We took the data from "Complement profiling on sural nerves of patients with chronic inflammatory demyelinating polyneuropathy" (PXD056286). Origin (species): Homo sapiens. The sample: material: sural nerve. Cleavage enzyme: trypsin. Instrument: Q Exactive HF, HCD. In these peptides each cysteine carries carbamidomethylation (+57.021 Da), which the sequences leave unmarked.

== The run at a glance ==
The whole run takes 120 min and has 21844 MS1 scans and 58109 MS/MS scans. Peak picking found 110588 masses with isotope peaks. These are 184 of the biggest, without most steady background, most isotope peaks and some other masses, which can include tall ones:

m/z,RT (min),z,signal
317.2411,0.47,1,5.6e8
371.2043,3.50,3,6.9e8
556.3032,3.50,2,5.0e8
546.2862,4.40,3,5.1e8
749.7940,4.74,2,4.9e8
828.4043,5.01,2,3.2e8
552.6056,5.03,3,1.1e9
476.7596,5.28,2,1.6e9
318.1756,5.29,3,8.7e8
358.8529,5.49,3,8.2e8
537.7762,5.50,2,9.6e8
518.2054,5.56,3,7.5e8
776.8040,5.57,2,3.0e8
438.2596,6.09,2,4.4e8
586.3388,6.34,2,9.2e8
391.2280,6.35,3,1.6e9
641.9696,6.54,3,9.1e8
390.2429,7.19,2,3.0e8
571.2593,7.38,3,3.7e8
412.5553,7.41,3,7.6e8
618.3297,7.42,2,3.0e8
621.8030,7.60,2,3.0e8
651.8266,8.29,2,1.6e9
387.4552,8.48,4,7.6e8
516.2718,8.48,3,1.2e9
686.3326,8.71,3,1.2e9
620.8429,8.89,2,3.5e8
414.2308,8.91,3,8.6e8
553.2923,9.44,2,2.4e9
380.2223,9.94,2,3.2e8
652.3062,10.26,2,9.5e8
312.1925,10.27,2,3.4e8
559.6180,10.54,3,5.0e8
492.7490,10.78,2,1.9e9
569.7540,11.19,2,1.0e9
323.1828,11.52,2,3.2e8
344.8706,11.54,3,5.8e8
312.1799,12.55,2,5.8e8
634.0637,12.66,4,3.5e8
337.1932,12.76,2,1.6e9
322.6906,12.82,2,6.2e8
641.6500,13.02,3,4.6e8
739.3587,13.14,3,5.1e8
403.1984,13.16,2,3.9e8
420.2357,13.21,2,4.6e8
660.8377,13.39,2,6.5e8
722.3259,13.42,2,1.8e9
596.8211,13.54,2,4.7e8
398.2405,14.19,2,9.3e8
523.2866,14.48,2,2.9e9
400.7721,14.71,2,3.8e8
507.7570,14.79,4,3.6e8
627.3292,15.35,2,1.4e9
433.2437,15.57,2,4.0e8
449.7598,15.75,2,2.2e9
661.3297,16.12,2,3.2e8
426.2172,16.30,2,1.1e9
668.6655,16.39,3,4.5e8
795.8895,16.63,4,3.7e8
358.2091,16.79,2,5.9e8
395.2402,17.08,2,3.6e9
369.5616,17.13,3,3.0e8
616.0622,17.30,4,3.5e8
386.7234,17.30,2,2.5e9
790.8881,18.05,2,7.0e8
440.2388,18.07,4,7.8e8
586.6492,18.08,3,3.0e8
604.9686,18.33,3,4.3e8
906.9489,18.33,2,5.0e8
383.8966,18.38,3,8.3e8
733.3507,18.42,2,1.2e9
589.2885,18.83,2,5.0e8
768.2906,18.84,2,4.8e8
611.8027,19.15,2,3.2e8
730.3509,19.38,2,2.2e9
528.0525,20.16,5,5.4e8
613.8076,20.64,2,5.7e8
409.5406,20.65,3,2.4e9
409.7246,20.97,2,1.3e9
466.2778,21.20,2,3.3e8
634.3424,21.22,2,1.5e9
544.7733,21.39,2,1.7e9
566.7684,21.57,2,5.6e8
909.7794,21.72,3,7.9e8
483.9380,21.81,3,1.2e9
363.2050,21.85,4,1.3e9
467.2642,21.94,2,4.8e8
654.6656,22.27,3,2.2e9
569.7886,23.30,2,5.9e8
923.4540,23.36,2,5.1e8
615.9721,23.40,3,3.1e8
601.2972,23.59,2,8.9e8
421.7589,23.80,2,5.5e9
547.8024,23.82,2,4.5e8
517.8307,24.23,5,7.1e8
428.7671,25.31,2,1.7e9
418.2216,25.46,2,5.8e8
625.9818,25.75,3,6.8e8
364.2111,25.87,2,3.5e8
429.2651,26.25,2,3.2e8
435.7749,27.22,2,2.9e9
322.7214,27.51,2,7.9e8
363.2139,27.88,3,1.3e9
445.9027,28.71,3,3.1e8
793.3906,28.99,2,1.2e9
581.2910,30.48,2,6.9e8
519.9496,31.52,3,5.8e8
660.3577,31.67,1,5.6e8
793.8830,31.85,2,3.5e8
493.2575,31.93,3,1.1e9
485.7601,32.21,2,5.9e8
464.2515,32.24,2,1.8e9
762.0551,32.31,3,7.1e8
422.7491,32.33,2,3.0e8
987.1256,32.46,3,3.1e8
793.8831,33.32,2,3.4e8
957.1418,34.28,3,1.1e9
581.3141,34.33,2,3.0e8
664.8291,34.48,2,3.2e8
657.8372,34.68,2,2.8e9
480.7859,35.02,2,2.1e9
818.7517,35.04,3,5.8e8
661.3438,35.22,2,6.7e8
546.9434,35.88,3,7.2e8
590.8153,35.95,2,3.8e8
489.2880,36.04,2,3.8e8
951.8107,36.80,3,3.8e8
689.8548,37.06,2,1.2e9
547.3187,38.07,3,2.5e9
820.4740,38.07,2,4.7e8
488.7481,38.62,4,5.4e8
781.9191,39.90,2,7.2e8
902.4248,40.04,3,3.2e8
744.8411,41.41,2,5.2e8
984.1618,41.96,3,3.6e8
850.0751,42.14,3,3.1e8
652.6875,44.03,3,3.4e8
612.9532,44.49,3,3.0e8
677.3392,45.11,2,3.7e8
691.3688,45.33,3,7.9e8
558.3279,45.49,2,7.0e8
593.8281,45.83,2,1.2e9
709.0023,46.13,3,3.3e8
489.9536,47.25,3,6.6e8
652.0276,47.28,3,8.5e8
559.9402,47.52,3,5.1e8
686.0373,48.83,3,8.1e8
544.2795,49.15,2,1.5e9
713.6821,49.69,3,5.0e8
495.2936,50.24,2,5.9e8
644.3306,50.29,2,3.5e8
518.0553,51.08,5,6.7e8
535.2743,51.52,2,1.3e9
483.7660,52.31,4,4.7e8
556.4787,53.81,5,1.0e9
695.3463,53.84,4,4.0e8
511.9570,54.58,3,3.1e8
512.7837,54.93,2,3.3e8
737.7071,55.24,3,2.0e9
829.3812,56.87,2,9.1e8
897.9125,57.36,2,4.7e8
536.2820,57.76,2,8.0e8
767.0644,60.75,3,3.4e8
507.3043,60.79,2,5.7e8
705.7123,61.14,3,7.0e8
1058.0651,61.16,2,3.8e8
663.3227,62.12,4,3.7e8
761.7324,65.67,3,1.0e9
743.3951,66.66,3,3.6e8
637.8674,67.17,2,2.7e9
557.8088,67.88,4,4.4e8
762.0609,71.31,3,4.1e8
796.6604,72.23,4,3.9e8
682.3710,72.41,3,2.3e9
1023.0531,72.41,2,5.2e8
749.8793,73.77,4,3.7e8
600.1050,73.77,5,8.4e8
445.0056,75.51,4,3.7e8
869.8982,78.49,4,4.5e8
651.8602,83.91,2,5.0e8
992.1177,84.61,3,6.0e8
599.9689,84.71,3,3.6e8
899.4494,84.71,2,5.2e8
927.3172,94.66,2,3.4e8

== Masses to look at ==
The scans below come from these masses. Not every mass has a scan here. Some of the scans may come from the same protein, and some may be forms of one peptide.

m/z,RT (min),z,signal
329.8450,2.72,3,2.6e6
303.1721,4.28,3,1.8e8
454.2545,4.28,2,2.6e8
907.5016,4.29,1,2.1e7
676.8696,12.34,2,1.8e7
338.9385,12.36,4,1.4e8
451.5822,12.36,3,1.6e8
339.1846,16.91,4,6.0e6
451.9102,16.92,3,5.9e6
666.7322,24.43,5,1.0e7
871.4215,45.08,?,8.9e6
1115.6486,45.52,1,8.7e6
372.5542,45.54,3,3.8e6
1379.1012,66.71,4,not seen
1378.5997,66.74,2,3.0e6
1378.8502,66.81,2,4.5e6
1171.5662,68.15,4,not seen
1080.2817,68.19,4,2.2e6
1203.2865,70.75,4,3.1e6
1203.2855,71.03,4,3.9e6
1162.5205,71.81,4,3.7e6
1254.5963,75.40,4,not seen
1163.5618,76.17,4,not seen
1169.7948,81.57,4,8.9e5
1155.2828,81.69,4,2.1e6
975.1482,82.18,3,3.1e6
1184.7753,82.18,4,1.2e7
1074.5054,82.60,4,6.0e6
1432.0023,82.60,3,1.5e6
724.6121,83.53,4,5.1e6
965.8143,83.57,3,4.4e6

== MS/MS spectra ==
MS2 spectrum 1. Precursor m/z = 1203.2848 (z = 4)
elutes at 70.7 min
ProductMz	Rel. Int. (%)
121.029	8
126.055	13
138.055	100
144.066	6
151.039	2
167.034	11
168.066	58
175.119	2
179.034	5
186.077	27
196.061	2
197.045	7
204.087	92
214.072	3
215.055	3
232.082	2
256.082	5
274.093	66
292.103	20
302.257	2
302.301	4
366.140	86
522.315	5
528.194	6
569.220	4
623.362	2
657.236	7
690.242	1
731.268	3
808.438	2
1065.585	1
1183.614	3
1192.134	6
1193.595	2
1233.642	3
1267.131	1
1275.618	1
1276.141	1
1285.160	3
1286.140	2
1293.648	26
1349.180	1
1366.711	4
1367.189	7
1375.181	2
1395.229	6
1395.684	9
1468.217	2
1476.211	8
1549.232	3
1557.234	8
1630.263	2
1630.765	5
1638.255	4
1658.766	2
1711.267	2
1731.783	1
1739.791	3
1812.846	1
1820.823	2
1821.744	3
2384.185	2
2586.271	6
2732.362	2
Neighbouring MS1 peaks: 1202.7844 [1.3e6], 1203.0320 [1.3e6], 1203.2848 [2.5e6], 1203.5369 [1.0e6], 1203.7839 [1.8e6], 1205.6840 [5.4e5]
Possible sequences: no peptide assigned

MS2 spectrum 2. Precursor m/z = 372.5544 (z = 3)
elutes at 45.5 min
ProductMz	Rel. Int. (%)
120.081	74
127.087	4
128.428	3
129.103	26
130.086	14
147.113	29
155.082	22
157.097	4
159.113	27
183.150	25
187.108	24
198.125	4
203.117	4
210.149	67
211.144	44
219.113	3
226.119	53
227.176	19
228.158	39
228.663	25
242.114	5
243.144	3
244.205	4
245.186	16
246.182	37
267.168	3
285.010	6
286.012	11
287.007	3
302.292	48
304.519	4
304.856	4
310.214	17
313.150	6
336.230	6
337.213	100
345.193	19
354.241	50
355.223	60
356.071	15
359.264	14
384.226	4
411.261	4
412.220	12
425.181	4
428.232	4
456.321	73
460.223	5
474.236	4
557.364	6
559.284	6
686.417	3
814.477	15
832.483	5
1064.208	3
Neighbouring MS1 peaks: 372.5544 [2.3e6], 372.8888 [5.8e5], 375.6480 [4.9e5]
Possible sequences:
- VSPGAFTPLVK	99%
Ion assignments: 120.08 (imm(F)); 456.32 (y4); 226.12 (PGA internal); 246.18 (y2); 147.11 (y1); 159.11 (a2); 129.10 (y1-H2O); 228.66 (y4^2+); 187.11 (b2); 310.21 (PLV internal); 814.48 (y8-H2O); 130.09 (y1-NH3); 359.26 (y3); 412.22 (b5); 313.15 (SPGA internal); 557.36 (y5); 559.28 (b6); 832.48 (y8); 242.11 (SPG internal); 474.24 (PGAFT internal); 411.26 (TPLV internal); 384.23 (a5); 686.42 (y6-H2O)

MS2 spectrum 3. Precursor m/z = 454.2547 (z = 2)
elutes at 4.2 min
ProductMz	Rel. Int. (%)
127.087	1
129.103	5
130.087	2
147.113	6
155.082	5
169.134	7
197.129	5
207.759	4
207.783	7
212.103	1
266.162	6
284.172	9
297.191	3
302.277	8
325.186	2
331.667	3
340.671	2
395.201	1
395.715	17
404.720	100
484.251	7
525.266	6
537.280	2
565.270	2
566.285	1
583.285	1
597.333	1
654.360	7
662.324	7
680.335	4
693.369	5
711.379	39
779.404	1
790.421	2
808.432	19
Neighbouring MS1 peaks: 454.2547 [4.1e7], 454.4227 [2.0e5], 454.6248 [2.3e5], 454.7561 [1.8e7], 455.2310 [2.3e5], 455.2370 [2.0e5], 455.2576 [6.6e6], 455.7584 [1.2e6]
Possible sequences:
- VPGGLAEHK	99%
Ion assignments: 404.72 (y8^2+); 711.38 (y7); 808.43 (y8); 395.72 (y8-H2O^2+); 284.17 (y2); 169.13 (a2); 484.25 (y4); 654.36 (y6); 525.27 (PGGLAE internal); 147.11 (y1); 266.16 (y2-H2O); 693.37 (y7-H2O); 197.13 (b2); 155.08 (PG internal); 129.10 (y1-H2O); 130.09 (y1-NH3); 790.42 (y8-H2O); 325.19 (PGGL internal); 395.20 (y3-H2O); 597.33 (y5); 212.10 (PGG internal); 127.09 (PG-CO internal)

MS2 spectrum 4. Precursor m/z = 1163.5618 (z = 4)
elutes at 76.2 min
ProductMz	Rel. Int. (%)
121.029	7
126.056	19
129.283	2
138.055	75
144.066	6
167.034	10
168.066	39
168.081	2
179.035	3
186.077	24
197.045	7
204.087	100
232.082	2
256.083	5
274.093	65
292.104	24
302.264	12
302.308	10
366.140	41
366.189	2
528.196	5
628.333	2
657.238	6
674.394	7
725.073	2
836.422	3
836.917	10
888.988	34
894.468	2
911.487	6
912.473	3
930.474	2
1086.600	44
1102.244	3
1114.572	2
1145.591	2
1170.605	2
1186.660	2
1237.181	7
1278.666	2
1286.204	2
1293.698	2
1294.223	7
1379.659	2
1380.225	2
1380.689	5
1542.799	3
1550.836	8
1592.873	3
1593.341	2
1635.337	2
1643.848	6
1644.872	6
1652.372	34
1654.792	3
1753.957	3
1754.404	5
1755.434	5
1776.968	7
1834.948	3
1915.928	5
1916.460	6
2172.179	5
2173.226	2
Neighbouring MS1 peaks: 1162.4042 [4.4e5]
Possible sequences:
- IADTN[Glycan:HexNAc3Hex4NeuAc1]ITSIPQGLPPSLTELHLDGNKISR selected as M+2	90%
Ion assignments: 204.09 (oxonium HexNAc); 138.06 (oxonium HexNAc fragment); 274.09 (oxonium NeuAc-H2O); 1086.60 (y20^2+); 366.14 (oxonium HexHexNAc); 168.07 (oxonium HexNAc-2H2O); 888.99 (y16^2+); 1652.37 (Y1^2+); 186.08 (oxonium HexNAc-H2O); 292.10 (oxonium NeuAc); 1550.84 (Y0^2+); 674.39 (y6); 1776.97 (y16); 1237.18 (y23^2+); 911.49 (b9-H2O); 144.07 (oxonium HexNAc fragment); 657.24 (oxonium HexHexNAcNeuAc); 528.20 (oxonium Hex2HexNAc); 2172.18 (y20); 912.47 (b9-NH3); 1834.95 (Y3^2+); 628.33 (b6); 1186.66 (y22^2+)

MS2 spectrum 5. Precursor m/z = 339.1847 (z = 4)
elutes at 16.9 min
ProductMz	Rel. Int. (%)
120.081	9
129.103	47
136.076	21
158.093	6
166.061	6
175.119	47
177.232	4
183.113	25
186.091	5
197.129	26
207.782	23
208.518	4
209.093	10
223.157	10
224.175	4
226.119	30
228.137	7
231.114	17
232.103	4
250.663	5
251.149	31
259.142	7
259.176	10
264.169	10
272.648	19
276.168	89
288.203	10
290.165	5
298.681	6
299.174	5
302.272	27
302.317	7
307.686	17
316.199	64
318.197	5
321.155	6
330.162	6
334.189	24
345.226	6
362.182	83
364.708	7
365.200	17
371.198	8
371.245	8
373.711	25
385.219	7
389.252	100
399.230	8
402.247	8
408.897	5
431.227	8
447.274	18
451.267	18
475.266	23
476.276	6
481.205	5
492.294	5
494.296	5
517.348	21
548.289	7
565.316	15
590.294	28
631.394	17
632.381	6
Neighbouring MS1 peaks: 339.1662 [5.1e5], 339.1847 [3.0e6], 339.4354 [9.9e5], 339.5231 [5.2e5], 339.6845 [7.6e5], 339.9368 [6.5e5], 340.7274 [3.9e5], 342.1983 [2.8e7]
Possible sequences:
- ELHLDN[Deamidated]NKLTR	90%
- ELHLDNN[Deamidated]KLTR	10%
The peaks do not settle the modification site.
Ion assignments (best match): 389.25 (y3); 276.17 (y2); 362.18 (b3-H2O); 316.20 (y5^2+); 175.12 (y1); 251.15 (LH internal); 590.29 (b10^2+); 373.71 (y6^2+); 475.27 (b4-H2O); 517.35 (y4); 307.69 (y5-NH3^2+); 365.20 (y6-NH3^2+); 631.39 (y5); 259.18 (y4^2+); 223.16 (LH-CO internal); 371.20 (y9^3+); 431.23 (y7^2+); 371.25 (y3-H2O); 259.14 (y2-NH3); 364.71 (y6-H2O^2+); 158.09 (y1-NH3); 481.21 (HLDN[Deamidated] internal); 408.90 (y10^3+); 250.66 (y4-NH3^2+)

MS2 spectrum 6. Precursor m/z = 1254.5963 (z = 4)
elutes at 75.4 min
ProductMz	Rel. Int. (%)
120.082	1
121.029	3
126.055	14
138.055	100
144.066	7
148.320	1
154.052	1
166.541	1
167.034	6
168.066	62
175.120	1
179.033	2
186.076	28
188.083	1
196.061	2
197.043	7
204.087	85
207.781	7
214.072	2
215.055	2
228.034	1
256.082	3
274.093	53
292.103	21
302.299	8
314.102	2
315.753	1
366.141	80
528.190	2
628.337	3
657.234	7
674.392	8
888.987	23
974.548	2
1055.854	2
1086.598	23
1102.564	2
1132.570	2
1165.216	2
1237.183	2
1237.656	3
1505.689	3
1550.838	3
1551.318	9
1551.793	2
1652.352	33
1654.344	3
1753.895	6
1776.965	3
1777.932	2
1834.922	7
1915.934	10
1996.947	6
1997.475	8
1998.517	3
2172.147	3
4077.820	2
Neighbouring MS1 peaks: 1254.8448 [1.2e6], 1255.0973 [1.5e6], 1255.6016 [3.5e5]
Possible sequences: unassigned

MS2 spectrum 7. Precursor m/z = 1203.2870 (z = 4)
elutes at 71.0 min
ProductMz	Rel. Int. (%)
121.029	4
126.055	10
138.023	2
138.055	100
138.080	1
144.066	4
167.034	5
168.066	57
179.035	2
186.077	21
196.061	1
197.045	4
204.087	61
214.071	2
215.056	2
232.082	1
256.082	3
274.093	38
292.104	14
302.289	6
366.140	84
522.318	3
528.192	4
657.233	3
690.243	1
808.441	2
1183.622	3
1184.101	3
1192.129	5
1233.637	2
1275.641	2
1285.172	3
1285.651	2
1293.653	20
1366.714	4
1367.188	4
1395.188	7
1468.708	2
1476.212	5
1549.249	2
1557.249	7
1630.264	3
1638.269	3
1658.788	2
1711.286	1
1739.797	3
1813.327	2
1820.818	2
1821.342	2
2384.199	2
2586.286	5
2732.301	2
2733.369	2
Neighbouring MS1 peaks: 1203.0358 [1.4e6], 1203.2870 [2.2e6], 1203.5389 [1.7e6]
Possible sequences: none found

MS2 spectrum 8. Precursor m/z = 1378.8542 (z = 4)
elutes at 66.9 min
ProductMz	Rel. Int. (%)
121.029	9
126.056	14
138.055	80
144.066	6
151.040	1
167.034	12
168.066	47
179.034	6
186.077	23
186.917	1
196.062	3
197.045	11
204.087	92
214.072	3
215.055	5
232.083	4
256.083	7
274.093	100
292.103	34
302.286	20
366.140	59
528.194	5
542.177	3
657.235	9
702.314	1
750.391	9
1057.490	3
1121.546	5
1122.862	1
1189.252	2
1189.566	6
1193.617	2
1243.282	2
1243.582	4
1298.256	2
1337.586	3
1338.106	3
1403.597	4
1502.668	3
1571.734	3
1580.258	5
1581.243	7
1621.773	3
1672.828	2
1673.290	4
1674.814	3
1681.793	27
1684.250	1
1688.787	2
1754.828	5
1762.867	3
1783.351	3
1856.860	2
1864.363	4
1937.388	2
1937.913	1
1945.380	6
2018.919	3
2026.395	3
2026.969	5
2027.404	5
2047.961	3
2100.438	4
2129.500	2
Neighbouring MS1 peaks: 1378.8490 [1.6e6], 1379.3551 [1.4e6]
Possible sequences: unknown

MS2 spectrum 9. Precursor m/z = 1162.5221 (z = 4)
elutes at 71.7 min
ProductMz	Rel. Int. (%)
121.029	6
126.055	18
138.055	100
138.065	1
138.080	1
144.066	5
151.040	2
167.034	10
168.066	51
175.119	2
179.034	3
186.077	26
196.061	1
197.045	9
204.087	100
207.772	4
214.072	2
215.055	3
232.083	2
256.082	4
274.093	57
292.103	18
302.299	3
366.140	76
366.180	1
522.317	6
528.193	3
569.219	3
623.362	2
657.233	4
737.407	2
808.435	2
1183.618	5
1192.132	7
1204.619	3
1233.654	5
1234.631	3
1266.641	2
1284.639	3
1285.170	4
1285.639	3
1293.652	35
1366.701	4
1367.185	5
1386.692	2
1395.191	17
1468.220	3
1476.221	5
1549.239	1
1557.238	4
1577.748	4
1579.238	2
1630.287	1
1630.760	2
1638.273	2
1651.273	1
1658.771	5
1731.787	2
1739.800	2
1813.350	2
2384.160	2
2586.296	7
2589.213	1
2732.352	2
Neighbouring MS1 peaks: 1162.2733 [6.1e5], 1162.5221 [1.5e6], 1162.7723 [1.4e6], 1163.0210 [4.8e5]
Possible sequences:
- LGLSFNSISAVDN[Glycan:HexNAc5Hex5Fuc1NeuAc1]GSLANTPHLR selected as M+1	90%
Ion assignments: 204.09 (oxonium HexNAc); 138.06 (oxonium HexNAc fragment); 366.14 (oxonium HexHexNAc); 274.09 (oxonium NeuAc-H2O); 168.07 (oxonium HexNAc-2H2O); 1293.65 (Y1^2+); 186.08 (oxonium HexNAc-H2O); 292.10 (oxonium NeuAc); 1395.19 (Y2^2+); 1192.13 (Y0^2+); 2586.30 (Y1); 522.32 (y4); 144.07 (oxonium HexNAc fragment); 1476.22 (Y3^2+); 1366.70 (Y1+Fuc^2+); 657.23 (oxonium HexHexNAcNeuAc); 1557.24 (Y4^2+); 528.19 (oxonium Hex2HexNAc); 1204.62 (b12); 1468.22 (Y2+Fuc^2+); 737.41 (y6); 623.36 (y5); 2732.35 (Y1+Fuc); 808.44 (y7); 175.12 (y1); 1638.27 (Y5^2+)

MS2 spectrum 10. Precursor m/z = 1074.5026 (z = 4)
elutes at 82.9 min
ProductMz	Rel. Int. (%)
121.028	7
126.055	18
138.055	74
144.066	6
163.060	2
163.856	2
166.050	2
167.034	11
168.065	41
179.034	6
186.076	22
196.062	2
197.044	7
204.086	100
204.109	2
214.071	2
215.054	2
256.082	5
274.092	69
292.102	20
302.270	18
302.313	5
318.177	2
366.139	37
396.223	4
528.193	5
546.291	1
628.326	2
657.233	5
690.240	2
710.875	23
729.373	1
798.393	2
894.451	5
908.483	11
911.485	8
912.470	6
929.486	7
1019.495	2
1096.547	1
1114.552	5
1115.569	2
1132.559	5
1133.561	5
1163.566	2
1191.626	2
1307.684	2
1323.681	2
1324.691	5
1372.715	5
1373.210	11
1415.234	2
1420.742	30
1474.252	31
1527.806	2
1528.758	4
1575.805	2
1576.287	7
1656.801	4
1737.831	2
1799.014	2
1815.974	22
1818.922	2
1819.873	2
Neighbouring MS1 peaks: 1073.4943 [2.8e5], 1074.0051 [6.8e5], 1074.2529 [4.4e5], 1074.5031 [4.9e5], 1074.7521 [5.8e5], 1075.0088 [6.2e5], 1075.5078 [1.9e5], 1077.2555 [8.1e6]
Possible sequences:
- IADTN[Glycan:HexNAc3Hex4NeuAc1]ITSIPQGLPPSLTELHLDGNK selected as M+2	90%
Ion assignments: 204.09 (oxonium HexNAc); 138.06 (oxonium HexNAc fragment); 274.09 (oxonium NeuAc-H2O); 168.07 (oxonium HexNAc-2H2O); 366.14 (oxonium HexHexNAc); 1474.25 (Y1^2+); 1420.74 (y13); 710.88 (y13^2+); 1815.97 (y17); 186.08 (oxonium HexNAc-H2O); 292.10 (oxonium NeuAc); 1373.21 (Y0^2+ isotope); 908.48 (y17^2+); 911.49 (b9-H2O); 929.49 (b9); 912.47 (b9-NH3); 144.07 (oxonium HexNAc fragment); 657.23 (oxonium HexHexNAcNeuAc); 1324.69 (b13); 528.19 (oxonium Hex2HexNAc); 1372.72 (Y0^2+); 396.22 (IPQG internal); 1656.80 (Y3^2+); 1323.68 (y12); 628.33 (b6); 1737.83 (Y4^2+); 1307.68 (b13-NH3); 798.39 (b8-H2O); 1575.81 (Y2^2+); 318.18 (y3); 546.29 (y5); 729.37 (b7)

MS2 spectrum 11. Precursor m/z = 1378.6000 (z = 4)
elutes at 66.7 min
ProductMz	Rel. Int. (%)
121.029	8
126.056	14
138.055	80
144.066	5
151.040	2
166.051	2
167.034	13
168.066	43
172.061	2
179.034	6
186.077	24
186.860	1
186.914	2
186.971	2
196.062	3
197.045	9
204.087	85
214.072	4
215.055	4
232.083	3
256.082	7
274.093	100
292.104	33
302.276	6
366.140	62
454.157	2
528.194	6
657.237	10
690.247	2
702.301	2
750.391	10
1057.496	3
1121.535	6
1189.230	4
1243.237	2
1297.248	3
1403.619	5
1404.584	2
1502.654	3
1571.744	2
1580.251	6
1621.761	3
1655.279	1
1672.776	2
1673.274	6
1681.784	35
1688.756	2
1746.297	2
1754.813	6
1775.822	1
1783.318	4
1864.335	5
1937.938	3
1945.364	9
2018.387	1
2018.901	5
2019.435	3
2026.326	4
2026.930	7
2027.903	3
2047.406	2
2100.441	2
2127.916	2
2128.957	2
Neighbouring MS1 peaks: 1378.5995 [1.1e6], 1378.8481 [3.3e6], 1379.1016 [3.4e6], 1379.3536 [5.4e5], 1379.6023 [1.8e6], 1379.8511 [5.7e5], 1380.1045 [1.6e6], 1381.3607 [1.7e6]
Possible sequences: no peptide assigned

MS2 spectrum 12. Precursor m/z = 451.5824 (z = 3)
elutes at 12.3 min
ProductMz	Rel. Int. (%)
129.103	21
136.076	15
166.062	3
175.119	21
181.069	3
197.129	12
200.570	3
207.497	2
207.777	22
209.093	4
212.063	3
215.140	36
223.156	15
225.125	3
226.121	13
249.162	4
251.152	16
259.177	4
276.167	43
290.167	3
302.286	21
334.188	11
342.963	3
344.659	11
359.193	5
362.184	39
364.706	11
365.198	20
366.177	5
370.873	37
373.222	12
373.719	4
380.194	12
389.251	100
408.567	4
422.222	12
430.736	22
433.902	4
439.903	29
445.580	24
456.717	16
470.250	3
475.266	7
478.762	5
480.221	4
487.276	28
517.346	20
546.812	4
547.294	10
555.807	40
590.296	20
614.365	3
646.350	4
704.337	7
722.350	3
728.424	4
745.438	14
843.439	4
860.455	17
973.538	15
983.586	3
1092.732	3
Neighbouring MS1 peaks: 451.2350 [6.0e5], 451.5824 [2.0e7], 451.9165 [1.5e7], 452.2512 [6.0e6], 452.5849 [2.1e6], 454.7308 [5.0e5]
Relative to scan 5, this peptide measures about 0.98 Da lighter. Recurring here: that scan's y1, y2, y3, y4 and y4^2+. Shifted by that mass, divided by the ion's charge: that scan's y6^2+ to 373.22, y7^2+ to 430.74, y9^3+ to 370.87, y10^3+ to 408.57.
Possible sequences:
- ELHLDNNKLTR	99%
Ion assignments: 389.25 (y3); 276.17 (y2); 555.81 (y9^2+); 362.18 (b3-H2O); 370.87 (y9^3+); 215.14 (a2); 487.28 (y8^2+); 445.58 (p-H2O^3+); 430.74 (y7^2+); 175.12 (y1); 590.30 (b5-H2O); 517.35 (y4); 860.46 (y7); 251.15 (LH internal); 973.54 (y8); 223.16 (LH-CO internal); 745.44 (y6); 373.22 (y6^2+); 380.19 (b3); 422.22 (y7-NH3^2+); 364.71 (y6-NH3^2+); 547.29 (y9-NH3^2+); 475.27 (b4-H2O); 704.34 (b6-H2O); 478.76 (y8-NH3^2+); 366.18 (HLD internal); 843.44 (y7-NH3); 480.22 (HLDN internal); 408.57 (y10^3+); 259.18 (y4^2+); 614.37 (y5-NH3); 225.13 (b2-H2O); 722.35 (b6)

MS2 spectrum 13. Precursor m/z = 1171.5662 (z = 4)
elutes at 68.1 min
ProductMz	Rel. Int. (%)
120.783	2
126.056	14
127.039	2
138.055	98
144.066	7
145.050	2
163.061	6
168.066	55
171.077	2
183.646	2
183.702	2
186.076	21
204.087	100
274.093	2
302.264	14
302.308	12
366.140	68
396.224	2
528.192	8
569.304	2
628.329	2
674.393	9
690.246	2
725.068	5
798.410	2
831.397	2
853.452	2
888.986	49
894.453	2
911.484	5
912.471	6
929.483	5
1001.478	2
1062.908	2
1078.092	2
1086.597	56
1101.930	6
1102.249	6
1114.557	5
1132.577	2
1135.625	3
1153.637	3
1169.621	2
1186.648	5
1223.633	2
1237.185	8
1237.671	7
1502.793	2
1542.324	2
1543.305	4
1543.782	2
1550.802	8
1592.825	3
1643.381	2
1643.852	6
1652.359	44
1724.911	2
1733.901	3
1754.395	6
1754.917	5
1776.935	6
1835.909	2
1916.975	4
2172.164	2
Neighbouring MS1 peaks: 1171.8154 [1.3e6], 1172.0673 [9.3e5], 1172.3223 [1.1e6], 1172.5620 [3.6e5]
Possible sequences: unidentified

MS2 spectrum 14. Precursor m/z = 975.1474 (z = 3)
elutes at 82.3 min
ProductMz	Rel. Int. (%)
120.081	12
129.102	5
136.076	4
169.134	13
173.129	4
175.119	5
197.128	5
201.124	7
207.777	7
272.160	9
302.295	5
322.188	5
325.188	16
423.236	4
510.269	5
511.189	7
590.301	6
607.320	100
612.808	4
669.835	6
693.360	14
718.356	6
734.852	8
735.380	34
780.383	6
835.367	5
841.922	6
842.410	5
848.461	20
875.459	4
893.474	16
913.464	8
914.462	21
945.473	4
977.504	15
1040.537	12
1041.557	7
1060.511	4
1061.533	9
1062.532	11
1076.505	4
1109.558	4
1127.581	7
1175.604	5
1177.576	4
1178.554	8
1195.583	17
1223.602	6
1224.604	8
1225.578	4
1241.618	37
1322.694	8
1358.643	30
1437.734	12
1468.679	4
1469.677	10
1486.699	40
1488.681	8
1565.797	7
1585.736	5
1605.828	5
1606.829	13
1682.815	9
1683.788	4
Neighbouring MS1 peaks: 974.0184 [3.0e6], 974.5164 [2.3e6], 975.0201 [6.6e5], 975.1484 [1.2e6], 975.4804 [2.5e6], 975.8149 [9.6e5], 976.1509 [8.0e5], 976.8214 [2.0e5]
Possible sequences:
- KASYSGVSLFSNPVQYW[Dioxidation]EIQPSTFR	90%
Ion assignments: 607.32 (y5); 1486.70 (y11); 1241.62 (b12); 735.38 (y6); 1358.64 (y10); 848.46 (y7); 1195.58 (y9); 893.47 (b9); 325.19 (PVQ internal); 977.50 (y8); 693.36 (b7); 169.13 (PV-CO internal); 1040.54 (b10); 1437.73 (b14); 120.08 (imm(F)); 1469.68 (y11-NH3); 1682.82 (y13); 1224.60 (b12-NH3); 1178.55 (y9-NH3); 734.85 (y11-H2O^2+); 1565.80 (b15); 1127.58 (b11); 201.12 (SL internal); 841.92 (y13^2+); 1223.60 (b12-H2O); 590.30 (y5-NH3); 718.36 (y6-NH3); 780.38 (b8); 669.84 (b13^2+); 322.19 (y2); 175.12 (y1); 197.13 (PV internal); 510.27 (y4); 835.37 (PVQYW[Dioxidation]E internal); 875.46 (b9-H2O); 136.08 (imm(Y)); 1177.58 (y9-H2O); 423.24 (y3); 173.13 (SL-CO internal); 612.81 (b12-NH3^2+); 1109.56 (b11-H2O); 1468.68 (y11-H2O)

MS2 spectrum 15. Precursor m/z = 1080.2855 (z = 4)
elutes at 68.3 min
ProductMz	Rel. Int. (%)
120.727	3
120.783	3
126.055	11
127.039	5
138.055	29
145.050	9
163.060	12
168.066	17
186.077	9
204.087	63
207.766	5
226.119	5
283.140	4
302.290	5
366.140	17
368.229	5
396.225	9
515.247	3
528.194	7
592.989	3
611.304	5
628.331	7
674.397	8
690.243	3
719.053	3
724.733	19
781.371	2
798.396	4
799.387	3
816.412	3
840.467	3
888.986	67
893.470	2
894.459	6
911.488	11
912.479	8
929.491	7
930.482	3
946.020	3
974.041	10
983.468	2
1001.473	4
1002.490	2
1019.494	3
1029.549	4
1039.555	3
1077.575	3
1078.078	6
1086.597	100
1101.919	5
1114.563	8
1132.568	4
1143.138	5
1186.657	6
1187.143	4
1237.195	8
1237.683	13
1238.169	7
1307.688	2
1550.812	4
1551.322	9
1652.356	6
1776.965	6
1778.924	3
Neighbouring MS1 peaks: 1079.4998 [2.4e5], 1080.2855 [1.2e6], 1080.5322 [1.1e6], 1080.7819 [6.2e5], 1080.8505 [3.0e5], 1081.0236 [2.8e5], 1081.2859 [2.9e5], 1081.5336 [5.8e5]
Possible sequences: not identified

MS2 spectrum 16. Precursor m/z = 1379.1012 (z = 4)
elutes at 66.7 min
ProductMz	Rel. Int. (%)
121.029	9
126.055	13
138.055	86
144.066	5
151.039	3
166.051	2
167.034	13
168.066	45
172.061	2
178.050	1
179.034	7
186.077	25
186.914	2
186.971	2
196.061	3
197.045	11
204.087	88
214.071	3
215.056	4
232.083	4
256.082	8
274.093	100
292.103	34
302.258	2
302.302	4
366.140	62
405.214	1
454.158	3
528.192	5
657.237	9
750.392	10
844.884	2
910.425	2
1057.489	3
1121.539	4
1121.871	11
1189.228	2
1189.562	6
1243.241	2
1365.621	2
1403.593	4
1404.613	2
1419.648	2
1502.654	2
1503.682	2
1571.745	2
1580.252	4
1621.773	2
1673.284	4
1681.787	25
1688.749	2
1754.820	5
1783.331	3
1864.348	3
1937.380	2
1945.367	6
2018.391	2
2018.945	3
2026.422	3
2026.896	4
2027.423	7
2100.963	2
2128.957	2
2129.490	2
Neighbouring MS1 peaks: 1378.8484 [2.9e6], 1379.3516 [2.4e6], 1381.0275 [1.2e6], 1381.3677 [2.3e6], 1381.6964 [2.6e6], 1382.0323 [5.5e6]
Possible sequences:
- YIQVVYLHNNNISVVGSSDFCPPGHNTK with an N-glycan of about 2353 Da, composition not settled, taking the precursor as the M+1 isotope peak	90%
Ion assignments: 204.09 (oxonium HexNAc); 138.06 (oxonium HexNAc fragment); 366.14 (oxonium HexHexNAc); 168.07 (oxonium HexNAc-2H2O); 1681.79 (Y1^2+); 186.08 (oxonium HexNAc-H2O); 1121.87 (Y1^3+ isotope); 750.39 (y7); 1945.37 (Y4^2+); 1189.56 (Y2^3+ isotope); 144.07 (oxonium HexNAc fragment); 528.19 (oxonium Hex2HexNAc); 1121.54 (Y1^3+); 1403.59 (y13); 1580.25 (Y0^2+); 1783.33 (Y2^2+); 1864.35 (Y3^2+); 2026.42 (Y5^2+); 1057.49 (y9); 1502.65 (y14); 1189.23 (Y2^3+); 1243.24 (Y3^3+); 1688.75 (y16); 910.43 (y8); 844.88 (y16^2+); 405.21 (b3)

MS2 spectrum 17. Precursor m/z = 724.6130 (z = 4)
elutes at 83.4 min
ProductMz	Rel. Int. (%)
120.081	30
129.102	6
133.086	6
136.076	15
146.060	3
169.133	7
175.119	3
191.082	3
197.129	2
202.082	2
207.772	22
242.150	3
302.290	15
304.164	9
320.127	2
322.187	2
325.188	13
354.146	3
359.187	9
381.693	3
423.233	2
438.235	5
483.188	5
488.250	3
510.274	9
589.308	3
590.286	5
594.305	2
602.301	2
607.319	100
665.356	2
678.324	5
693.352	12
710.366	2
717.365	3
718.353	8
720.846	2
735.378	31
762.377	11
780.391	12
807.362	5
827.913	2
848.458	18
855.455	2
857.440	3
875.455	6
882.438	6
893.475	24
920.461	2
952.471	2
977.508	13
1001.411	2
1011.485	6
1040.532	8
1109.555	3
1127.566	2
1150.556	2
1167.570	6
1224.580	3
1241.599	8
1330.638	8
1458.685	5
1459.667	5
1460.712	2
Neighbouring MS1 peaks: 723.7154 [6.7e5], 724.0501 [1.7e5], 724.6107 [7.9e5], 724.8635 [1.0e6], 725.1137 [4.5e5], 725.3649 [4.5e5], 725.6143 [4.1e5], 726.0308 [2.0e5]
Relative to scan 14, the neutral mass is about 28.00 Da lighter. Shared peaks include scan 14's y1, y2, y3, y4, y5, y6, y7 and y8. Moved by the same mass, divided by the ion's charge: scan 14's y9 to 1167.57, y10 to 1330.64, y11 to 1458.69, y13^2+ to 827.91.
Possible sequences:
- KASYSGVSLFSNPVQYW[Trp->Kynurenin]EIQPSTFR	90%
Ion assignments: 607.32 (y5); 735.38 (y6); 120.08 (imm(F)); 893.48 (b9); 848.46 (y7); 136.08 (imm(Y)); 325.19 (PVQ internal); 977.51 (y8); 693.35 (b7); 780.39 (b8); 762.38 (b8-H2O); 510.27 (y4); 359.19 (y6-H2O^2+); 304.16 (y5^2+); 718.35 (y6-NH3); 1040.53 (b10); 1330.64 (y10); 1241.60 (b12); 169.13 (PV-CO internal); 1167.57 (y9); 875.46 (b9-H2O); 590.29 (y5-NH3); 438.24 (b9-H2O^2+); 1458.69 (y11); 483.19 (YW[Trp->Kynurenin]E internal); 678.32 (PVQYW[Trp->Kynurenin] internal); 807.36 (PVQYW[Trp->Kynurenin]E internal); 1224.58 (b12-NH3); 175.12 (y1); 354.15 (YW[Trp->Kynurenin] internal); 1109.56 (b11-H2O); 242.15 (IQ internal); 381.69 (b8-H2O^2+); 717.37 (y6-H2O); 589.31 (y5-H2O); 488.25 (PVQY internal); 197.13 (PV internal); 710.37 (b14-H2O^2+); 322.19 (y2); 720.85 (y11-H2O^2+); 827.91 (y13^2+); 1127.57 (b11); 1150.56 (y9-NH3); 423.23 (y3); 202.08 (SN internal); 665.36 (a7)

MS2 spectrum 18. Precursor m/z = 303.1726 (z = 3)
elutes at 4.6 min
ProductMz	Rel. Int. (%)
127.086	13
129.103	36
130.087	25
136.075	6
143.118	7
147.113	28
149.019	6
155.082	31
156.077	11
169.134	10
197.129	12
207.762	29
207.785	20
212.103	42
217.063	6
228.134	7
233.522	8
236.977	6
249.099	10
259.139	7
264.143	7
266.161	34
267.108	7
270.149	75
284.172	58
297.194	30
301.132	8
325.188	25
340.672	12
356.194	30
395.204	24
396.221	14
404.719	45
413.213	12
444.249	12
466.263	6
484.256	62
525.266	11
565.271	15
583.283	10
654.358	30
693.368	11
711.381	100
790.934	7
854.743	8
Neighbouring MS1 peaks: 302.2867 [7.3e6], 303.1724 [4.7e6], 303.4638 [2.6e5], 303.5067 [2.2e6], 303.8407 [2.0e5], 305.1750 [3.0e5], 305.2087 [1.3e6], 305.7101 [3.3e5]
Same neutral mass as scan 3, at another charge and at about the same time. Recurring here: scan 3's b2, y1, y2, y4, y6, y7 and y8^2+.
Possible sequences:
- VPGGLAEHK	99%
Ion assignments: 711.38 (y7); 270.15 (y8^3+); 484.26 (y4); 284.17 (y2); 404.72 (y8^2+); 212.10 (PGG internal); 129.10 (y1-H2O); 266.16 (y2-H2O); 155.08 (PG internal); 654.36 (y6); 356.19 (y7^2+); 147.11 (y1); 325.19 (PGGL internal); 130.09 (y1-NH3); 395.20 (y3-H2O); 127.09 (PG-CO internal); 197.13 (b2); 413.21 (y3); 693.37 (y7-H2O); 525.27 (PGGLAE internal); 249.10 (EH-H2O internal); 169.13 (a2); 267.11 (EH internal); 228.13 (GGL internal)

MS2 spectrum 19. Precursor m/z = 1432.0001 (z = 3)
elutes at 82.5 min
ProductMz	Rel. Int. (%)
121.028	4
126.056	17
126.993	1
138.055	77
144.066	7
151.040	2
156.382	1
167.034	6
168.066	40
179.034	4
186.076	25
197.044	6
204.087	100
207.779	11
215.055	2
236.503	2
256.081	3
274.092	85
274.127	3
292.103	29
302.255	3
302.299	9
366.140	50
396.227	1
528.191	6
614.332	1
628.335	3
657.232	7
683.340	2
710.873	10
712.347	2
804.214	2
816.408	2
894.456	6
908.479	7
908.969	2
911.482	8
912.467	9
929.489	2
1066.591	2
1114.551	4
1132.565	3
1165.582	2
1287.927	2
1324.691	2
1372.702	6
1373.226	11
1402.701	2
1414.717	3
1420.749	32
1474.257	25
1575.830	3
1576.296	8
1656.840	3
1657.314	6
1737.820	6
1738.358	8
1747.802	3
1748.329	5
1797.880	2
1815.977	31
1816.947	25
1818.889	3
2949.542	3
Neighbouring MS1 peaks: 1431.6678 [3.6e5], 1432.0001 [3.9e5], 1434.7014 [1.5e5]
Possible sequences:
- IADTN[Glycan:HexNAc3Hex4NeuAc1]ITSIPQGLPPSLTELHLDGNK selected as M+1	90%
Ion assignments: 204.09 (oxonium HexNAc); 274.09 (oxonium NeuAc-H2O); 138.06 (oxonium HexNAc fragment); 366.14 (oxonium HexHexNAc); 168.07 (oxonium HexNAc-2H2O); 1420.75 (y13); 1815.98 (y17); 292.10 (oxonium NeuAc); 186.08 (oxonium HexNAc-H2O); 1474.26 (Y1^2+); 710.87 (y13^2+); 912.47 (b9-NH3); 911.48 (b9-H2O); 657.23 (oxonium HexHexNAcNeuAc); 144.07 (oxonium HexNAc fragment); 908.48 (y17^2+); 528.19 (oxonium Hex2HexNAc); 1372.70 (Y0^2+); 1575.83 (Y2^2+); 1656.84 (Y3^2+); 1818.89 (Y5^2+); 628.34 (b6); 929.49 (b9); 1324.69 (b13); 712.35 (b7-NH3); 816.41 (b8); 683.34 (y6); 396.23 (IPQG internal)

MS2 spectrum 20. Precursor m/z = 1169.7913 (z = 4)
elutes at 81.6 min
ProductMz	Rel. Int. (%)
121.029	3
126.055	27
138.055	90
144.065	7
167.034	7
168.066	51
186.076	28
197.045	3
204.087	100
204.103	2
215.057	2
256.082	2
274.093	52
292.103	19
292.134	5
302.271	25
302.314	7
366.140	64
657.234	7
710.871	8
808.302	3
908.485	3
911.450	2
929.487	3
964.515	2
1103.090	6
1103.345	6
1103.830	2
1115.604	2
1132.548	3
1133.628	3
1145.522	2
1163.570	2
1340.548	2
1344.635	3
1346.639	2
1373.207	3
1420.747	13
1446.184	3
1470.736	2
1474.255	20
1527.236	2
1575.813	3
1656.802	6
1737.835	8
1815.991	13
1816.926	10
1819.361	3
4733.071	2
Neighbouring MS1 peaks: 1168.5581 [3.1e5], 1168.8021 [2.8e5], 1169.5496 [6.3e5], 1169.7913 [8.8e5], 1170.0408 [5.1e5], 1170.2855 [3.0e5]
Possible sequences: none found

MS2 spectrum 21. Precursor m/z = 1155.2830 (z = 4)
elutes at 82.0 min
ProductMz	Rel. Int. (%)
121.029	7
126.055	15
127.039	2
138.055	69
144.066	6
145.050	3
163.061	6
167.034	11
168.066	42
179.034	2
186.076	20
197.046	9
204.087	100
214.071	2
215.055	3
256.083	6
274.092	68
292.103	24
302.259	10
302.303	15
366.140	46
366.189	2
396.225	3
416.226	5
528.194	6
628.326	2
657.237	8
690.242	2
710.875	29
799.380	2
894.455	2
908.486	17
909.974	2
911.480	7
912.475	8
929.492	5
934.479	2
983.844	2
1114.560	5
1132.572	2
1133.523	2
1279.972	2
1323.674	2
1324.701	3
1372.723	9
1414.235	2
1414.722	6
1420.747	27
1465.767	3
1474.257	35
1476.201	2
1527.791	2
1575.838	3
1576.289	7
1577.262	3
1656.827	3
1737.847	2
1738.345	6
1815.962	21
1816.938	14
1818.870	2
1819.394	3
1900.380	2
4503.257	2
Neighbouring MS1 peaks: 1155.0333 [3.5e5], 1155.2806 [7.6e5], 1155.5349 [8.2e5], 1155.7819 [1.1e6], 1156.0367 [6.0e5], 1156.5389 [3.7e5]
Possible sequences: unidentified

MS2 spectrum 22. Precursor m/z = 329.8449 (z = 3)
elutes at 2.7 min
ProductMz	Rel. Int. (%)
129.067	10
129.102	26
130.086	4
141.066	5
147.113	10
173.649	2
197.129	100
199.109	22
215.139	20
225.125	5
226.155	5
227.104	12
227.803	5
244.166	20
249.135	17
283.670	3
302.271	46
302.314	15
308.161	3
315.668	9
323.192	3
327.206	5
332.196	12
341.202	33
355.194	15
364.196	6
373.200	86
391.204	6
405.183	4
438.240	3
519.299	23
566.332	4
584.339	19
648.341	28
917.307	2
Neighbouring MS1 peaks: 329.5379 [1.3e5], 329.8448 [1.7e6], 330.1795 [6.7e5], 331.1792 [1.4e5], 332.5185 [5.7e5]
Possible sequences:
- ELPEKM[Oxidation]PK	99%
Ion assignments: 373.20 (y6^2+); 341.20 (y6-CH4SO^2+); 648.34 (y5); 129.10 (y1-H2O); 519.30 (y4); 244.17 (y2); 215.14 (a2); 584.34 (y5-CH4SO); 249.14 (y6^3+); 147.11 (y1); 315.67 (y5-H2O^2+); 364.20 (y6-H2O^2+); 391.20 (y3); 226.16 (y2-H2O); 327.21 (y3-CH4SO); 225.13 (b2-H2O); 405.18 (EKM[Oxidation] internal); 130.09 (y1-NH3)

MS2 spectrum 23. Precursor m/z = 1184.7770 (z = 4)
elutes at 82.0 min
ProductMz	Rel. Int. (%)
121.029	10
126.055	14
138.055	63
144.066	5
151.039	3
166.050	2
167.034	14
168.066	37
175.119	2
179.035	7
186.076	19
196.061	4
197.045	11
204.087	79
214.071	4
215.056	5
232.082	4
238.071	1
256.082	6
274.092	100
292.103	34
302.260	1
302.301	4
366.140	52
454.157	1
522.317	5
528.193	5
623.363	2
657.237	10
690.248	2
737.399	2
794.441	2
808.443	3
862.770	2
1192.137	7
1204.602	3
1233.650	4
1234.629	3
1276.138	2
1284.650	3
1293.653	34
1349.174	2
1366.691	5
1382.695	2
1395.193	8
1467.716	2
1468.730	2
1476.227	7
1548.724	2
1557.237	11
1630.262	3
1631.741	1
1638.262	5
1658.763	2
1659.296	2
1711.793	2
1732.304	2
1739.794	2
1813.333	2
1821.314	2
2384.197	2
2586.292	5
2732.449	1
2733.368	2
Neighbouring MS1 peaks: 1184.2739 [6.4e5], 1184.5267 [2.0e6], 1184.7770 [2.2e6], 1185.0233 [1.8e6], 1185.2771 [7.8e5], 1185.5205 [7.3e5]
Possible sequences:
- LGLSFNSISAVDN[Glycan:HexNAc4Hex5Fuc1NeuAc2]GSLANTPHLR selected as M+2	90%
Ion assignments: 274.09 (oxonium NeuAc-H2O); 204.09 (oxonium HexNAc); 138.06 (oxonium HexNAc fragment); 366.14 (oxonium HexHexNAc); 168.07 (oxonium HexNAc-2H2O); 1293.65 (Y1^2+); 292.10 (oxonium NeuAc); 186.08 (oxonium HexNAc-H2O); 1557.24 (Y4^2+); 657.24 (oxonium HexHexNAcNeuAc); 1395.19 (Y2^2+); 1192.14 (Y0^2+); 1476.23 (Y3^2+); 1366.69 (Y1+Fuc^2+); 528.19 (oxonium Hex2HexNAc); 522.32 (y4); 2586.29 (Y1); 1638.26 (Y5^2+); 144.07 (oxonium HexNAc fragment); 808.44 (y7); 1204.60 (b12); 175.12 (y1); 737.40 (y6); 623.36 (y5); 862.77 (Y1^3+)

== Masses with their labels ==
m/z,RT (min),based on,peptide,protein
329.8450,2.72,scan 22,ELPEKM[Oxidation]PK,DCN
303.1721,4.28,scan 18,VPGGLAEHK,DCN
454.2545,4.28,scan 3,VPGGLAEHK,DCN
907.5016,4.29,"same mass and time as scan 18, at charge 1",VPGGLAEHK,DCN
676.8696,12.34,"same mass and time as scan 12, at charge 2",ELHLDNNKLTR,DCN
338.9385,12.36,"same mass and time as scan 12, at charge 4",ELHLDNNKLTR,DCN
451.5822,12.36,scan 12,ELHLDNNKLTR,DCN
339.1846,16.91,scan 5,ELHLDN[Deamidated]NKLTR (site uncertain),DCN
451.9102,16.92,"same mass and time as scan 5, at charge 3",ELHLDN[Deamidated]NKLTR (site uncertain),DCN
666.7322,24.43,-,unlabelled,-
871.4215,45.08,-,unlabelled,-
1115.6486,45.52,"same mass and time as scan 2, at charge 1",VSPGAFTPLVK,DCN
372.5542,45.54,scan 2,VSPGAFTPLVK,DCN
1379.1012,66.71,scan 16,"YIQVVYLHNNNISVVGSSDFCPPGHNTK carrying about 2353 Da of N-glycan of unsettled composition, taking the precursor as the M+1 isotope peak",DCN
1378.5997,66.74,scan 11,unlabelled,-
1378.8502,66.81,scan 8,unlabelled,-
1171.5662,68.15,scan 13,unlabelled,-
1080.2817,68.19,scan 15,unlabelled,-
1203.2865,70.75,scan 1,unlabelled,-
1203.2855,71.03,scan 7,unlabelled,-
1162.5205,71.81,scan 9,LGLSFNSISAVDN[Glycan:HexNAc5Hex5Fuc1NeuAc1]GSLANTPHLR selected as M+1,DCN
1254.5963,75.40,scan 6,unlabelled,-
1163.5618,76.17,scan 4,IADTN[Glycan:HexNAc3Hex4NeuAc1]ITSIPQGLPPSLTELHLDGNKISR selected as M+2,DCN
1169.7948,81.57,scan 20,unlabelled,-
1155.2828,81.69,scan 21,unlabelled,-
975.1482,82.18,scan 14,KASYSGVSLFSNPVQYW[Dioxidation]EIQPSTFR,DCN
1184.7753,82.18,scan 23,LGLSFNSISAVDN[Glycan:HexNAc4Hex5Fuc1NeuAc2]GSLANTPHLR selected as M+2,DCN
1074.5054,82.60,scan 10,IADTN[Glycan:HexNAc3Hex4NeuAc1]ITSIPQGLPPSLTELHLDGNK selected as M+2,DCN
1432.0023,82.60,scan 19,IADTN[Glycan:HexNAc3Hex4NeuAc1]ITSIPQGLPPSLTELHLDGNK selected as M+1,DCN
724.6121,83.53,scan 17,KASYSGVSLFSNPVQYW[Trp->Kynurenin]EIQPSTFR,DCN
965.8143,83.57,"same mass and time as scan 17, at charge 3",KASYSGVSLFSNPVQYW[Trp->Kynurenin]EIQPSTFR,DCN

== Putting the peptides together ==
- Scans 2, 3, 4, 5, 9, 10, 12, 14, 16, 17, 18, 19, 22 and 23: 9 peptides of Decorin (DCN, P07585). These scans cover residues 120-130, 143-150, 207-235 and 250-345 of its 359 residues.